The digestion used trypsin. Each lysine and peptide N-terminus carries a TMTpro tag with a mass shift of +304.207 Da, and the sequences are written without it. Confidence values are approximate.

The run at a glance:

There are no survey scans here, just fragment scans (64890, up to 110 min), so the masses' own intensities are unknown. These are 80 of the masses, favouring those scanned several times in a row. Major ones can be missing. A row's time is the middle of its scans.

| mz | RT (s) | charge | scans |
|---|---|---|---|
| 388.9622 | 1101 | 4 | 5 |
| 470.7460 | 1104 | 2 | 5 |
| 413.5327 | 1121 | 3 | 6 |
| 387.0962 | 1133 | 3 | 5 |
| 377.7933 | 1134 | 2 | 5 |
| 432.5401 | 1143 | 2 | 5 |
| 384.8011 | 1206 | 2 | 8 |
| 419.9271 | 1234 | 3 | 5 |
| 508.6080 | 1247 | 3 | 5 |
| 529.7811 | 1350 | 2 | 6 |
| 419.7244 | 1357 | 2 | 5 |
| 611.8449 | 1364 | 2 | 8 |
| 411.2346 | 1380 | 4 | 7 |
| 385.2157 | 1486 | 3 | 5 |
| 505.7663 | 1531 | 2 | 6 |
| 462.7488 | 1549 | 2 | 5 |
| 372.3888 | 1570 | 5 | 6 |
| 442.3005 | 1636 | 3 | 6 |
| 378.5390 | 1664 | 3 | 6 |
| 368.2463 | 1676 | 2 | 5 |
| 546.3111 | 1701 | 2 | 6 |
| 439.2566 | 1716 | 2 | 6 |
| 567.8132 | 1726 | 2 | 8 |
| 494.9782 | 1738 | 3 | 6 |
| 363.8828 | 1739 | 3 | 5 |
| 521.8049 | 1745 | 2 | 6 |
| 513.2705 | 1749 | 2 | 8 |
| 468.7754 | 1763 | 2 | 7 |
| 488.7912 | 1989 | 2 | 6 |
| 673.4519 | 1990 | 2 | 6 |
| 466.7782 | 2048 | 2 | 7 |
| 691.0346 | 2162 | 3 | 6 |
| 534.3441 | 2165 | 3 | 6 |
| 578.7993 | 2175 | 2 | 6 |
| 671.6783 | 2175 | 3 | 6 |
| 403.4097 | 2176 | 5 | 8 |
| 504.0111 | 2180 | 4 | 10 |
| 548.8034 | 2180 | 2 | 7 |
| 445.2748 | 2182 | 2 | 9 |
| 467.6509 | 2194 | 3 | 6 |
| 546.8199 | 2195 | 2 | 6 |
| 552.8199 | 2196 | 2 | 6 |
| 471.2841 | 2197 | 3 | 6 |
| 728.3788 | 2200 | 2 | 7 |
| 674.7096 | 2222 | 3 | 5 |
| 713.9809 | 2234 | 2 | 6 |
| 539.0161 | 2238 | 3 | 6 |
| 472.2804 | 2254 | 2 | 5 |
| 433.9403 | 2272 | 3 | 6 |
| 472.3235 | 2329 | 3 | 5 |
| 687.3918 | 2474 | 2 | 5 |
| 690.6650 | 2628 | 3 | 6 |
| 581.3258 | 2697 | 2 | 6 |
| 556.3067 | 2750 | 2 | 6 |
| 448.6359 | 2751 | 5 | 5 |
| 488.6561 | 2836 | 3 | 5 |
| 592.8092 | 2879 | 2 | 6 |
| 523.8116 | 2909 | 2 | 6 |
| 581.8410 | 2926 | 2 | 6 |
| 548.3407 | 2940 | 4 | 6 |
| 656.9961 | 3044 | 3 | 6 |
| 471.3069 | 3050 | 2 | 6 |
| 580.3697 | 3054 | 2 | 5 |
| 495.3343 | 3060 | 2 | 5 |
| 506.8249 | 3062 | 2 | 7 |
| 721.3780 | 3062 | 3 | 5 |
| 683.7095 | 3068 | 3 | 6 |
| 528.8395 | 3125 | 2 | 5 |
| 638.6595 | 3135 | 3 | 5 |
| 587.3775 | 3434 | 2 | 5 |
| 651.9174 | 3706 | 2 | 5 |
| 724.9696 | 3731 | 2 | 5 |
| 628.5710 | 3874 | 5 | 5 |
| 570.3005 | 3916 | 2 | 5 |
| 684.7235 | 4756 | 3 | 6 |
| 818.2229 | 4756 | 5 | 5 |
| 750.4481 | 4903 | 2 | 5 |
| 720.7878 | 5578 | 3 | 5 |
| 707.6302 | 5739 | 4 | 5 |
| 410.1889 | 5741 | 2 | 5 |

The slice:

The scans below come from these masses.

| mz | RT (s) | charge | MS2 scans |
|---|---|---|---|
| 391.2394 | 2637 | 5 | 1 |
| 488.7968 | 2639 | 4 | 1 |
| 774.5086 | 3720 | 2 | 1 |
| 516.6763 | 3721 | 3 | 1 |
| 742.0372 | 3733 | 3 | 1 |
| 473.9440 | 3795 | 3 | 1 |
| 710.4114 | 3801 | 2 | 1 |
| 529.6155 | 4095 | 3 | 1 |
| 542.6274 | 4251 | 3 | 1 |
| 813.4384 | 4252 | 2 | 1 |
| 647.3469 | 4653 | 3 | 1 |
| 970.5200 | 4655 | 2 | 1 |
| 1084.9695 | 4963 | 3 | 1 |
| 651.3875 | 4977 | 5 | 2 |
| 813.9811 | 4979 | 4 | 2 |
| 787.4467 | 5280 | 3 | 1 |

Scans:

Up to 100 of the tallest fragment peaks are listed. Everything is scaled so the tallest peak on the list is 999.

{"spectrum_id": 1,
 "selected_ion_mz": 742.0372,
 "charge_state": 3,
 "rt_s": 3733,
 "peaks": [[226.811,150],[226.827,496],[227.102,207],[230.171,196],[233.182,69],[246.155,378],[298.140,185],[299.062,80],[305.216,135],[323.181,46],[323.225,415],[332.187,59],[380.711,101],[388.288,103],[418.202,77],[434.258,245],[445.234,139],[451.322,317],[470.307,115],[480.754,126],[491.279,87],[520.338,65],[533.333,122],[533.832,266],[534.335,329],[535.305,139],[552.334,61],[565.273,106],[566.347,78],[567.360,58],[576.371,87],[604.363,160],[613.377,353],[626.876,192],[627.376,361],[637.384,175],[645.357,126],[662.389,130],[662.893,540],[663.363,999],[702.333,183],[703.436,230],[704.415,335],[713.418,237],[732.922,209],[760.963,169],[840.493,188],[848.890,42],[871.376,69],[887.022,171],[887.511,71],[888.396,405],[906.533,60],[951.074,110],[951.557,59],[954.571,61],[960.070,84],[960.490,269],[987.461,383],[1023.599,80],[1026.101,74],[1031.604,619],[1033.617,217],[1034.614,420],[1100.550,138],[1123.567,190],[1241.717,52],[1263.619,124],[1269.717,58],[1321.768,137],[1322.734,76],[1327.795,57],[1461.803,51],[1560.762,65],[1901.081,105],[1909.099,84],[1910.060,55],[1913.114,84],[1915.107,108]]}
Best hit: ETQPEAYIVGEHFGDAR via the M+1 peak, 99%
Annotation: y2 (246.16) | y4 (418.20) | y5 (565.27) | y6 (702.33) | y8 (888.40) | y9 (987.46) | y10 (1100.55) | y11 (1263.62) | y14 (1560.76) | b1 (434.26) | b2 (535.31) | b3 (663.36) | b6 (960.49) | b7 (1123.57) | y8-NH3 (871.38) | b3-H2O (645.36) | PEA internal (298.14) | intact tag (305.22)

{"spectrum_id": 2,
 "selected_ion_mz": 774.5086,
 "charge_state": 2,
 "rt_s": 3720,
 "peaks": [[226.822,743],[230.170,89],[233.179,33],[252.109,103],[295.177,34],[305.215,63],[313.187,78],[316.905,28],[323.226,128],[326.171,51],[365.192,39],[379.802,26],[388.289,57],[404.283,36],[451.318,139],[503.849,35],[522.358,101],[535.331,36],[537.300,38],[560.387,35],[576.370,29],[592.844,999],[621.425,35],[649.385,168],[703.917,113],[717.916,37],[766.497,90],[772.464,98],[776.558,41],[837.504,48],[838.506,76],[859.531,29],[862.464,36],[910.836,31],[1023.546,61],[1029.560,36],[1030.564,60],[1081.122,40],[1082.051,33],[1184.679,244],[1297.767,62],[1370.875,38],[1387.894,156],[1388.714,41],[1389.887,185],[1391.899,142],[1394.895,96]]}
Best hit: VRPDILVK, 90%
Annotation: y1 (451.32) | y4 (776.56) | b1 (404.28) | b2 (560.39) | b4 (772.46) | intact tag (305.22)

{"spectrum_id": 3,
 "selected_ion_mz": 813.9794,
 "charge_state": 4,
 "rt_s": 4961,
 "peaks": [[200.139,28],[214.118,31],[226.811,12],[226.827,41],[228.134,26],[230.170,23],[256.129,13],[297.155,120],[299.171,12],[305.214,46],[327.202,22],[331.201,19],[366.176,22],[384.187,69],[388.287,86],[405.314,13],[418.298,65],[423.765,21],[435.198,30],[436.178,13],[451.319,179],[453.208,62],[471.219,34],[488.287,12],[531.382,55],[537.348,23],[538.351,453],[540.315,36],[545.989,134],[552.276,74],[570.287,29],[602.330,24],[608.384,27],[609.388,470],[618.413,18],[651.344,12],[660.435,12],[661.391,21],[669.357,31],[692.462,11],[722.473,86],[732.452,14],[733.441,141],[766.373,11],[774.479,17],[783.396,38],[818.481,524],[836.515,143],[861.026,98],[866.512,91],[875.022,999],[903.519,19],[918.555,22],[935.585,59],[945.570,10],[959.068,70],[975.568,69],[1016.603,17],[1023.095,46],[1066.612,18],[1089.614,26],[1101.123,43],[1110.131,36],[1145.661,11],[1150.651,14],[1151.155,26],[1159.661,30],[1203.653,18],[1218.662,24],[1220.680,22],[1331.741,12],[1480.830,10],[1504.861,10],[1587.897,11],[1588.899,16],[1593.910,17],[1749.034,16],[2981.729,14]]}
Best hit: LISDLENNKIPAQSSVVNLASK, 99%
Annotation: y1 (451.32) | y2 (538.35) | y3 (609.39) | y4 (722.47) | y5 (836.52) | y6 (935.59) | y12 (1504.86) | b1 (418.30) | b2 (531.38) | b3 (618.41) | b4 (733.44) | b6 (975.57) | b7 (1089.61) | b8 (1203.65) | b9 2+ (818.48) | b10 (1749.03) | b10 2+ (875.02) | b12 2+ (959.07) | b13 2+ (1023.10) | b14 2+ (1066.61) | b15 2+ (1110.13) | b16 2+ (1159.66) | y6-NH3 (918.56) | b10-NH3 2+ (866.51) | b15-H2O 2+ (1101.12) | b16-H2O 2+ (1150.65) | b16-NH3 2+ (1151.16) | NL-CO internal (200.14) | VN internal (214.12) | NL internal (228.13) | PAQ internal (297.16) | NLA internal (299.17) | VNL internal (327.20) | PAQS internal (384.19) | LENN internal (471.22) | PAQSSV internal (570.29) | NKI internal (660.44) | NNK internal (661.39) | NNKI internal (774.48) | intact tag (305.21)

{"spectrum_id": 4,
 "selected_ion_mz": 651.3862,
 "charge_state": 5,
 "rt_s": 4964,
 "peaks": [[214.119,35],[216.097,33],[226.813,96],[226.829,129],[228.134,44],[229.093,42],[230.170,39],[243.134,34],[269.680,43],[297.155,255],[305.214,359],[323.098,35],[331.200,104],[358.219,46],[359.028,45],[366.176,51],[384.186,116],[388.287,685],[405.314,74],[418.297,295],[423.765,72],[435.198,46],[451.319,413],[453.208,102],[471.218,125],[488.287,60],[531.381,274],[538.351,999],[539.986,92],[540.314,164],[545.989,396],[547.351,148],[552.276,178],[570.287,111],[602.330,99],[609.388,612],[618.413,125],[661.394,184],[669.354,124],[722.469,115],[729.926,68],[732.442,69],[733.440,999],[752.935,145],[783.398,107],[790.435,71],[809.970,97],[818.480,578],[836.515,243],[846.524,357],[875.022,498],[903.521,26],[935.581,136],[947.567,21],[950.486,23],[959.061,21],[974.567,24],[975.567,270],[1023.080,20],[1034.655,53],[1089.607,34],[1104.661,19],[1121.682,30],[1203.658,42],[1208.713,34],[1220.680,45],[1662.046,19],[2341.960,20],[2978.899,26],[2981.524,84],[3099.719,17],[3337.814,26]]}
The same neutral mass as scan 3, at another charge and at about the same time. Recurring here: that scan's b10 2+, b12 2+, y1, y2, y3, y4, y5 and y6.
Best hit: LISDLENNKIPAQSSVVNLASK, 99%
Annotation: y1 (451.32) | y2 (538.35) | y2 2+ (269.68) | y3 (609.39) | y4 (722.47) | y5 (836.52) | y6 (935.58) | y7 (1034.66) | y8 (1121.68) | y9 (1208.71) | y12 2+ (752.94) | b1 (418.30) | b2 (531.38) | b3 (618.41) | b4 (733.44) | b5 (846.52) | b6 (975.57) | b7 (1089.61) | b8 (1203.66) | b9 2+ (818.48) | b10 2+ (875.02) | b12 2+ (959.06) | y8-NH3 (1104.66) | b9-NH3 2+ (809.97) | a6 (947.57) | VN internal (214.12) | QS internal (216.10) | NL internal (228.13) | NN internal (229.09) | LE internal (243.13) | PAQ internal (297.16) | PAQS internal (384.19) | LENN internal (471.22) | NK internal (547.35) | PAQSSV internal (570.29) | NNK internal (661.39) | ENNK internal (790.44) | intact tag (305.21)

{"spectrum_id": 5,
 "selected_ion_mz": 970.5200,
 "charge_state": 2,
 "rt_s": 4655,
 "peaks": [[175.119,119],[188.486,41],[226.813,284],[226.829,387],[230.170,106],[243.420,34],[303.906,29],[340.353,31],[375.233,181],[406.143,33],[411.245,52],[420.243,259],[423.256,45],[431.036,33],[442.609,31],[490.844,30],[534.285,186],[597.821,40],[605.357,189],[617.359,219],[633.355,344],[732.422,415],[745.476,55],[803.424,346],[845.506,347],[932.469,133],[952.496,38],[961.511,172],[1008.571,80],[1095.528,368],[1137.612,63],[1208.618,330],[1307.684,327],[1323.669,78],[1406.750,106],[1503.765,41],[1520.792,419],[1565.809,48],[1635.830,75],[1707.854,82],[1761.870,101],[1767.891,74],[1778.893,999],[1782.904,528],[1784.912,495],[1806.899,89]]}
Best hit: DNVVIYEGELESLR, 99%
Annotation: y1 (175.12) | y3 (375.23) | y5 (617.36) | y7 (803.42) | y8 (932.47) | y9 (1095.53) | y10 (1208.62) | y11 (1307.68) | y12 (1406.75) | y13 (1520.79) | b1 (420.24) | b2 (534.29) | b3 (633.36) | b4 (732.42) | b5 (845.51) | b6 (1008.57) | b7 (1137.61) | b9 (1323.67) | b11 (1565.81) | y13-NH3 (1503.77) | b12-NH3 (1635.83) | a3 (605.36) | precursor-H2O 2+ (961.51)

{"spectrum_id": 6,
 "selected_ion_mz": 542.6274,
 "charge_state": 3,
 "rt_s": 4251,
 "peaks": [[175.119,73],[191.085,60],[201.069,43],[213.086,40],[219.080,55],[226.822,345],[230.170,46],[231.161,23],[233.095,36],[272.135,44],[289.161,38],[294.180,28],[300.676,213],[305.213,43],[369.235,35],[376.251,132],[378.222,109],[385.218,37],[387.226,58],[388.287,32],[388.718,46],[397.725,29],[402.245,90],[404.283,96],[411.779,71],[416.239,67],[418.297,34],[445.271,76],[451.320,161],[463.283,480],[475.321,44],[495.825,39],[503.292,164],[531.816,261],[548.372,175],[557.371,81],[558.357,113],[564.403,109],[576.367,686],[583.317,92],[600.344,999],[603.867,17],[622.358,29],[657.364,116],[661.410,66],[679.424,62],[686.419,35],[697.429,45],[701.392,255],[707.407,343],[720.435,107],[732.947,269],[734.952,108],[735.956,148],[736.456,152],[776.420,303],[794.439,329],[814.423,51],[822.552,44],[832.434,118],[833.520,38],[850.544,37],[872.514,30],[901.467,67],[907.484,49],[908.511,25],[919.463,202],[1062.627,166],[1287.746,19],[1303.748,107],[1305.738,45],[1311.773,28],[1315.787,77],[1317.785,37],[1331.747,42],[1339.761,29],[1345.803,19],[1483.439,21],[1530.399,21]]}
Best hit: ASLMSMTPTLNR, 99%
Annotation: y1 (175.12) | y2 (289.16) | y3 (402.25) | y4 (503.29) | y5 (600.34) | y5 2+ (300.68) | y6 (701.39) | y7 (832.43) | y8 (919.46) | b1 (376.25) | b2 (463.28) | b3 (576.37) | b4 (707.41) | b5 (794.44) | y2-NH3 (272.14) | y3-NH3 (385.22) | y5-NH3 (583.32) | y7-H2O (814.42) | b2-H2O (445.27) | b3-H2O (558.36) | a3 (548.37) | MS-CO internal (191.09) | MS-H2O internal (201.07) | MS internal (219.08) | MT internal (233.10) | intact tag (305.21)

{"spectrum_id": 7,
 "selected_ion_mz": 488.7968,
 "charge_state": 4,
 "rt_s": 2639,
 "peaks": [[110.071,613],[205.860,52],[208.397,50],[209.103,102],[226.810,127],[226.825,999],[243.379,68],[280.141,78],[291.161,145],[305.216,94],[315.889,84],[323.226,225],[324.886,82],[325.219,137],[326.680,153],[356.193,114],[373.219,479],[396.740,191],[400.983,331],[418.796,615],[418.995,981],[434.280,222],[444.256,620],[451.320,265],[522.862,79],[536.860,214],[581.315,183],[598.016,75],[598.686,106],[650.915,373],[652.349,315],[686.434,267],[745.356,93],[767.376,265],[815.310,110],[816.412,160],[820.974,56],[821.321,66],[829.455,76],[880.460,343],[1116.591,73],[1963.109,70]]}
Best hit: VKHVLDAHAPTR, 99%
Annotation: y3 (373.22) | y4 (444.26) | y5 (581.32) | y5 2+ (291.16) | y6 (652.35) | y6 2+ (326.68) | y7 (767.38) | y8 (880.46) | y10 (1116.59) | b2 2+ (418.80) | b3 3+ (325.22) | b4 2+ (536.86) | b6 2+ (650.92) | b6 3+ (434.28) | b7 2+ (686.43) | y3-NH3 (356.19) | AH internal (209.10) | AHA internal (280.14) | imm. H (110.07) | intact tag (305.22)

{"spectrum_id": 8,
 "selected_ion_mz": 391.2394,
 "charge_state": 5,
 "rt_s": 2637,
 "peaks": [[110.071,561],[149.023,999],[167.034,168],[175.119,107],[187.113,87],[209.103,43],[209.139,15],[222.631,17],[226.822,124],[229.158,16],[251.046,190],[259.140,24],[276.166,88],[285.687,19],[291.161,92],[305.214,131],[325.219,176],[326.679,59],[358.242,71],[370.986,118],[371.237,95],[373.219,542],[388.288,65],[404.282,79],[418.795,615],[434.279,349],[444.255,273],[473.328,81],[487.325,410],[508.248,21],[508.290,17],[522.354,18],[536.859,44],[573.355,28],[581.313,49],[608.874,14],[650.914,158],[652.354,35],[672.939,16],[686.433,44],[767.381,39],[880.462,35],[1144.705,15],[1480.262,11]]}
The same neutral mass as scan 7, at another charge and at about the same time. The peaks in common include scan 7's y3, y4, y5, y5 2+, y6, y6 2+, y7 and y8.
Best hit: VKHVLDAHAPTR, 99%
Annotation: y1 (175.12) | y2 (276.17) | y3 (373.22) | y3 2+ (187.11) | y4 (444.26) | y4 2+ (222.63) | y5 (581.31) | y5 2+ (291.16) | y6 (652.35) | y6 2+ (326.68) | y7 (767.38) | y8 (880.46) | b1 (404.28) | b2 2+ (418.80) | b3 2+ (487.33) | b3 3+ (325.22) | b4 2+ (536.86) | b4 3+ (358.24) | b6 2+ (650.91) | b6 3+ (434.28) | b7 2+ (686.43) | y2-NH3 (259.14) | AH internal (209.10) | imm. H (110.07) | intact tag (305.21)

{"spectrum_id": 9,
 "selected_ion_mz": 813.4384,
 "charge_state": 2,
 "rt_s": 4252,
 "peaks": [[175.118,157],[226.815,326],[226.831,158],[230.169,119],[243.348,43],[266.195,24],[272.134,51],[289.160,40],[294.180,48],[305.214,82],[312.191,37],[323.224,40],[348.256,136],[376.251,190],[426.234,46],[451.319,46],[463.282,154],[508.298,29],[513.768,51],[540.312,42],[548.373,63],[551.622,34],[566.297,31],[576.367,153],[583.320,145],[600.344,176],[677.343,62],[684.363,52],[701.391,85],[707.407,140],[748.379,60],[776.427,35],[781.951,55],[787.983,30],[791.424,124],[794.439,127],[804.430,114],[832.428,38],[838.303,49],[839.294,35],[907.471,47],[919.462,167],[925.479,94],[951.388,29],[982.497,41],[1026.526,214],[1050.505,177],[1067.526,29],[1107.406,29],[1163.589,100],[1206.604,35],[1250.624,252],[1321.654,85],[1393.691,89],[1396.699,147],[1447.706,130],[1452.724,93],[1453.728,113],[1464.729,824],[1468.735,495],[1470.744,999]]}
Same neutral mass as scan 6, in a different charge state and at about the same time. Shared peaks include scan 6's b4, b5, y1, y2, y5, y6, y7 and y8.
Best hit: ASLMSMTPTLNR, 99%
Annotation: y1 (175.12) | y2 (289.16) | y5 (600.34) | y6 (701.39) | y7 (832.43) | y8 (919.46) | y9 (1050.51) | y10 (1163.59) | y11 (1250.62) | b1 (376.25) | b2 (463.28) | b3 (576.37) | b4 (707.41) | b5 (794.44) | b6 (925.48) | b7 (1026.53) | y2-NH3 (272.13) | y5-NH3 (583.32) | y6-NH3 (684.36) | b5-H2O (776.43) | b6-H2O (907.47) | b9-H2O (1206.60) | a1 (348.26) | a3 (548.37) | precursor-H2O 2+ (804.43) | PTL-H2O internal (294.18) | PTL internal (312.19) | PTLN internal (426.23) | intact tag (305.21)

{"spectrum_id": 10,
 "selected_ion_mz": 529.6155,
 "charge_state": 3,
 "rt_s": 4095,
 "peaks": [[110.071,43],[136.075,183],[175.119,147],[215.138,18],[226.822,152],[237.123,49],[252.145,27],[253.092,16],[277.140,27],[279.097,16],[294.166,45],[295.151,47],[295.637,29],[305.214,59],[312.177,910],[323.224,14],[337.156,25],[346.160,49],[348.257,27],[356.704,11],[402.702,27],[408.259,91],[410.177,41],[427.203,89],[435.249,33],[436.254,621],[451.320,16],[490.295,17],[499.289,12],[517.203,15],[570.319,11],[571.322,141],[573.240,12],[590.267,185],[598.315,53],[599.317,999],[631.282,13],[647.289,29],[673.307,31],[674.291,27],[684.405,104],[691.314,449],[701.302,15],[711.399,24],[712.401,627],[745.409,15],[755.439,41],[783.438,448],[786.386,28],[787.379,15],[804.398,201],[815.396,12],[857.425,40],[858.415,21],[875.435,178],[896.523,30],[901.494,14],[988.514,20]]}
Best hit: MYLALTYDHR, 99%
Annotation: y1 (175.12) | y2 (312.18) | y3 (427.20) | y4 (590.27) | y4 2+ (295.64) | y5 (691.31) | y5 2+ (346.16) | y6 (804.40) | y6 2+ (402.70) | y7 (875.44) | y8 (988.51) | b1 (436.25) | b2 (599.32) | b3 (712.40) | b4 (783.44) | b5 (896.52) | y2-H2O (294.17) | y2-NH3 (295.15) | y3-NH3 (410.18) | y4-NH3 (573.24) | y5-H2O (673.31) | y5-NH3 (674.29) | y5-H2O 2+ (337.16) | y6-H2O (786.39) | y7-H2O (857.43) | y7-NH3 (858.42) | a1 (408.26) | a2 (571.32) | a3 (684.41) | a4 (755.44) | LT internal (215.14) | DH internal (253.09) | YD internal (279.10) | TYDH internal (517.20) | imm. H (110.07) | imm. Y (136.08) | intact tag (305.21)

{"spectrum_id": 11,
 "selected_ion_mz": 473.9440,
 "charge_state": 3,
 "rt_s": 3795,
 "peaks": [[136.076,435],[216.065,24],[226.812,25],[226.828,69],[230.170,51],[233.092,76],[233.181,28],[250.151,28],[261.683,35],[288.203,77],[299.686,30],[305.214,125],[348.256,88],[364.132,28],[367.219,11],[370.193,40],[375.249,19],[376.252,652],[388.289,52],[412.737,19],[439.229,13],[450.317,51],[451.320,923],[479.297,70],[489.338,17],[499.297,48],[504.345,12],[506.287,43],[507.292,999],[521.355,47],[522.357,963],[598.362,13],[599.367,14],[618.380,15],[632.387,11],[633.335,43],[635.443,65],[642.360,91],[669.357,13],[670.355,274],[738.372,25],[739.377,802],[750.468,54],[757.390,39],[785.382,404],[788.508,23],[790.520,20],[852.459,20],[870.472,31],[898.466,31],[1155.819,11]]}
Best hit: MSFDIAK, 90%
Annotation: y1 (451.32) | y2 (522.36) | y2 2+ (261.68) | y3 (635.44) | y4 (750.47) | b3 (670.36) | b4 (785.38) | b5 (898.47) | y2-H2O (504.35) | a3 (642.36) | a4 (757.39) | a5 (870.47) | intact tag (305.21)

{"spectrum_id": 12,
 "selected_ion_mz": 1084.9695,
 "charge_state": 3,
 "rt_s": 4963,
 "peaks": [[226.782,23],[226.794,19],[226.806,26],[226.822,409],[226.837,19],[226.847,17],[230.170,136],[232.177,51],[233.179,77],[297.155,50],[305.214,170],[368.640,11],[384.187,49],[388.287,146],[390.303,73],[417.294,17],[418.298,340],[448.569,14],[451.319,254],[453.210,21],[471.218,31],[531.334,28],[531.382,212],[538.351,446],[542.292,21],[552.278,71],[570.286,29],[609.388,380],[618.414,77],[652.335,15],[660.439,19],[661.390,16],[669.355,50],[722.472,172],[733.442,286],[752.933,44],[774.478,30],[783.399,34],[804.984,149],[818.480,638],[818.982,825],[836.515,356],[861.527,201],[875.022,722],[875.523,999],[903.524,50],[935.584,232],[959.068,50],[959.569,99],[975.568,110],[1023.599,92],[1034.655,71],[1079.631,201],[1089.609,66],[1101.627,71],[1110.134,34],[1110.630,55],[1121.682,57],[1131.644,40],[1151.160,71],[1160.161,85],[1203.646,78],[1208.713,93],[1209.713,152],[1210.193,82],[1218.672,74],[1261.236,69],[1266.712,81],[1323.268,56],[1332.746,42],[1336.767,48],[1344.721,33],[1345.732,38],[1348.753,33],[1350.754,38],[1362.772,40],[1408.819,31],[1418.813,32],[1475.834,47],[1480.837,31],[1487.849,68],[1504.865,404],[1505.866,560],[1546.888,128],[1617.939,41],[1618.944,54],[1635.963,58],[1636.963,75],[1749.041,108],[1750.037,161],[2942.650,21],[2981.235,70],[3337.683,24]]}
The same neutral mass as scan 3, at another charge and at about the same time. Recurring here: scan 3's b15 2+, y1, y2, y3, y4, y5, y6 and y12.
Best hit: LISDLENNKIPAQSSVVNLASK, 99%
Annotation: y1 (451.32) | y2 (538.35) | y3 (609.39) | y4 (722.47) | y5 (836.52) | y6 (935.58) | y7 (1034.66) | y8 (1121.68) | y9 (1208.71) | y10 (1336.77) | y12 (1504.87) | y12 2+ (752.93) | y13 (1617.94) | b1 (418.30) | b2 (531.38) | b3 (618.41) | b4 (733.44) | b6 (975.57) | b7 (1089.61) | b8 (1203.65) | b9 (1635.96) | b9 2+ (818.48) | b10 (1749.04) | b10 2+ (875.02) | b12 2+ (959.07) | b15 2+ (1110.13) | y12-NH3 (1487.85) | b16-NH3 2+ (1151.16) | a1 (390.30) | PAQ internal (297.16) | PAQS internal (384.19) | LENN internal (471.22) | PAQSSV internal (570.29) | NKI internal (660.44) | NNK internal (661.39) | NNKI internal (774.48) | intact tag (305.21) | b9 2+ 13C (818.98) | b10 2+ 13C (875.52) | b12 2+ 13C (959.57) | b15 2+ 13C (1110.63) | y12 13C (1505.87) | y13 13C (1618.94) | b9 13C (1636.96) | b10 13C (1750.04)

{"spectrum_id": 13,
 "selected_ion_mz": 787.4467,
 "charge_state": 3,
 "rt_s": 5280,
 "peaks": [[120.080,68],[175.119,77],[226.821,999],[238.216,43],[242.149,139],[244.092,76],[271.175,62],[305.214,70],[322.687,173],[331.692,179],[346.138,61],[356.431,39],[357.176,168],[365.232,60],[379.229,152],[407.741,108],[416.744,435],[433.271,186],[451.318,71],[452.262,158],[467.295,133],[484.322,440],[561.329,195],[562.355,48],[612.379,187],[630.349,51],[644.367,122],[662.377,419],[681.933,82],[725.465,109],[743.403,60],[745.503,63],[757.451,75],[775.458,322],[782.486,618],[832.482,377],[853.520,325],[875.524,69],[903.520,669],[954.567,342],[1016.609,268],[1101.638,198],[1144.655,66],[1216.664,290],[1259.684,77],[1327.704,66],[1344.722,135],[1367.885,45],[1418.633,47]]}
Best hit: QQTIGALQDFTAGLQPVLR, 99%
Annotation: y1 (175.12) | y4 (484.32) | y5 (612.38) | y6 (725.47) | y7 (782.49) | y8 (853.52) | y9 (954.57) | y10 (1101.64) | y11 (1216.66) | y12 (1344.72) | b1 (433.27) | b2 (561.33) | b3 (662.38) | b4 (775.46) | b5 (832.48) | b6 (903.52) | b7 (1016.61) | b8 (1144.66) | b9 (1259.68) | y2-NH3 (271.18) | y4-NH3 (467.30) | y12-NH3 (1327.70) | b3-H2O (644.37) | b4-H2O (757.45) | a6 (875.52) | LQ internal (242.15) | QD internal (244.09) | LQD internal (357.18) | imm. F (120.08) | intact tag (305.21)

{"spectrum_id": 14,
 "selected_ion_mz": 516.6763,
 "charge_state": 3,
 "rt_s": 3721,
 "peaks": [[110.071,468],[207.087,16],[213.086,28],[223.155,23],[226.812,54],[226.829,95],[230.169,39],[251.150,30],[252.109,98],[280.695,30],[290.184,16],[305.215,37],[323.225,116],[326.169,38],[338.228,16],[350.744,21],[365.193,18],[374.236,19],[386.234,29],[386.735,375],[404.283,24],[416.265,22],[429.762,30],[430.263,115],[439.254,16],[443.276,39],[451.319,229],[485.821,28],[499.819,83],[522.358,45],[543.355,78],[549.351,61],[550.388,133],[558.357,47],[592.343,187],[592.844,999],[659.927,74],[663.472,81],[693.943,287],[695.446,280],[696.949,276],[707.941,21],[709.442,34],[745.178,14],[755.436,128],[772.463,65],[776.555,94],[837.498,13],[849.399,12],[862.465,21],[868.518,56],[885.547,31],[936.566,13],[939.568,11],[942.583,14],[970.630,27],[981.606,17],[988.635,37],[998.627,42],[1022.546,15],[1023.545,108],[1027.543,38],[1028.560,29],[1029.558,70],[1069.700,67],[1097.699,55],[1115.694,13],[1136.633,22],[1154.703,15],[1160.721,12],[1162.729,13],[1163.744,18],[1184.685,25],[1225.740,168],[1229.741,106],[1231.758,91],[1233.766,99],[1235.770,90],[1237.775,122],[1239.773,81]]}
Same neutral mass as scan 2, in a different charge state and at about the same time. Shared peaks include scan 2's b1, b4, y1 and y4.
Best hit: VRPDILVK, 99%
Annotation: y1 (451.32) | y2 (550.39) | y3 (663.47) | y4 (776.56) | y6 (988.64) | b1 (404.28) | b2 2+ (280.70) | b4 (772.46) | b4 2+ (386.74) | b5 (885.55) | b5 2+ (443.28) | b6 (998.63) | b6 2+ (499.82) | b7 (1097.70) | b7 2+ (549.35) | y6-H2O (970.63) | y6-H2O 2+ (485.82) | b2-NH3 (543.36) | b4-NH3 (755.44) | b5-NH3 (868.52) | b6-NH3 (981.61) | a7 (1069.70) | PDI internal (326.17) | PDIL internal (439.25) | intact tag (305.22)

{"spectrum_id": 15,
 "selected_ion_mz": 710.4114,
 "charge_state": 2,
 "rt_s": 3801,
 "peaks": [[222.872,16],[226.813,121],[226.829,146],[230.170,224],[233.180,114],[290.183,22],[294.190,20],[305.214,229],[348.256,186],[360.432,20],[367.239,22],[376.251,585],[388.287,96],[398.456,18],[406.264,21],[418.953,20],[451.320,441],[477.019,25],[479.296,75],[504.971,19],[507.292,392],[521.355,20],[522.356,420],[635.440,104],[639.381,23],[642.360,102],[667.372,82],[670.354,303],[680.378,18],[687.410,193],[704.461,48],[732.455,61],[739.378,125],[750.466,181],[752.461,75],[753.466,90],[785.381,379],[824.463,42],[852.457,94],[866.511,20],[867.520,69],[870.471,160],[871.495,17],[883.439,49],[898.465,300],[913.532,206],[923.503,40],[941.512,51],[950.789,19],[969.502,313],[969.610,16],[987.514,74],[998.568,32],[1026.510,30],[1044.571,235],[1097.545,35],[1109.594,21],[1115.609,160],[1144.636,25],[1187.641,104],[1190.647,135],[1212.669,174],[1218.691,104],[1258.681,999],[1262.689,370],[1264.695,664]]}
The same neutral mass as scan 11, in a different charge state and at about the same time. The peaks in common include scan 11's b3, b4, b5, y1, y2, y3 and y4.
Best hit: MSFDIAK, 75%
Annotation: y1 (451.32) | y2 (522.36) | y3 (635.44) | y4 (750.47) | b3 (670.35) | b4 (785.38) | b5 (898.47) | b6 (969.50) | y4-H2O (732.46) | a3 (642.36) | a5 (870.47) | a6 (941.51) | intact tag (305.21)

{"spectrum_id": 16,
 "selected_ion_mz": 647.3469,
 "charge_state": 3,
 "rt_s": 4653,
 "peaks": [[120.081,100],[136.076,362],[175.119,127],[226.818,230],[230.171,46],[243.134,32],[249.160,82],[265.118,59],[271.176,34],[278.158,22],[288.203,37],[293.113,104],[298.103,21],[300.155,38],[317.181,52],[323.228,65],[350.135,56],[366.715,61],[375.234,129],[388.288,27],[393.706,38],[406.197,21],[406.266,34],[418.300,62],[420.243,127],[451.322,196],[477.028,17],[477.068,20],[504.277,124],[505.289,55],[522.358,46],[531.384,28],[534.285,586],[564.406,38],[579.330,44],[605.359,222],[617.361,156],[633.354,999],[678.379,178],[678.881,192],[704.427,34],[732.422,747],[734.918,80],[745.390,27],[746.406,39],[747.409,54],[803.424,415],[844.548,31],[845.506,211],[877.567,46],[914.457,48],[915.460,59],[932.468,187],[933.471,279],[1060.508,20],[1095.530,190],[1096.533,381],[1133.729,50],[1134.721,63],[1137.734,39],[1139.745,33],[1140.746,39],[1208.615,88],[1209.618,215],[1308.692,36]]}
The same neutral mass as scan 5, at another charge and at about the same time. The peaks in common include that scan's b5, y1, y3, y5, y7, y8, y9 and y10.
Best hit: DNVVIYEGELESLR, 99%
Annotation: y1 (175.12) | y2 (288.20) | y3 (375.23) | y4 (504.28) | y5 (617.36) | y6 (746.41) | y7 (803.42) | y8 (932.47) | y9 (1095.53) | y10 (1208.62) | b1 (420.24) | b2 (534.29) | b3 (633.35) | b4 (732.42) | b5 (845.51) | y2-NH3 (271.18) | y7-NH3 2+ (393.71) | y8-H2O (914.46) | a3 (605.36) | a4 (704.43) | EL internal (243.13) | YE-CO internal (265.12) | YE internal (293.11) | GEL internal (300.16) | YEG internal (350.14) | IYE internal (406.20) | imm. Y (136.08)

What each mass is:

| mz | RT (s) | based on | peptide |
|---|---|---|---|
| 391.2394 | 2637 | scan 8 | VKHVLDAHAPTR |
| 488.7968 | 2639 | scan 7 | VKHVLDAHAPTR |
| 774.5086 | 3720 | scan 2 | VRPDILVK |
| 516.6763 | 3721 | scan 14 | VRPDILVK |
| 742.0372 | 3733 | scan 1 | ETQPEAYIVGEHFGDAR via the M+1 peak |
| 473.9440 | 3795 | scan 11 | MSFDIAK |
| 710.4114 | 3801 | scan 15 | MSFDIAK (uncertain) |
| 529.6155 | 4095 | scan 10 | MYLALTYDHR |
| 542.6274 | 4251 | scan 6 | ASLMSMTPTLNR |
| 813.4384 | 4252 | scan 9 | ASLMSMTPTLNR |
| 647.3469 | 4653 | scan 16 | DNVVIYEGELESLR |
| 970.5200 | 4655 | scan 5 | DNVVIYEGELESLR |
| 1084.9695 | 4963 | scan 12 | LISDLENNKIPAQSSVVNLASK |
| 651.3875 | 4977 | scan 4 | LISDLENNKIPAQSSVVNLASK |
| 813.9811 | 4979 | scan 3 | LISDLENNKIPAQSSVVNLASK |
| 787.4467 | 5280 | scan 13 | QQTIGALQDFTAGLQPVLR |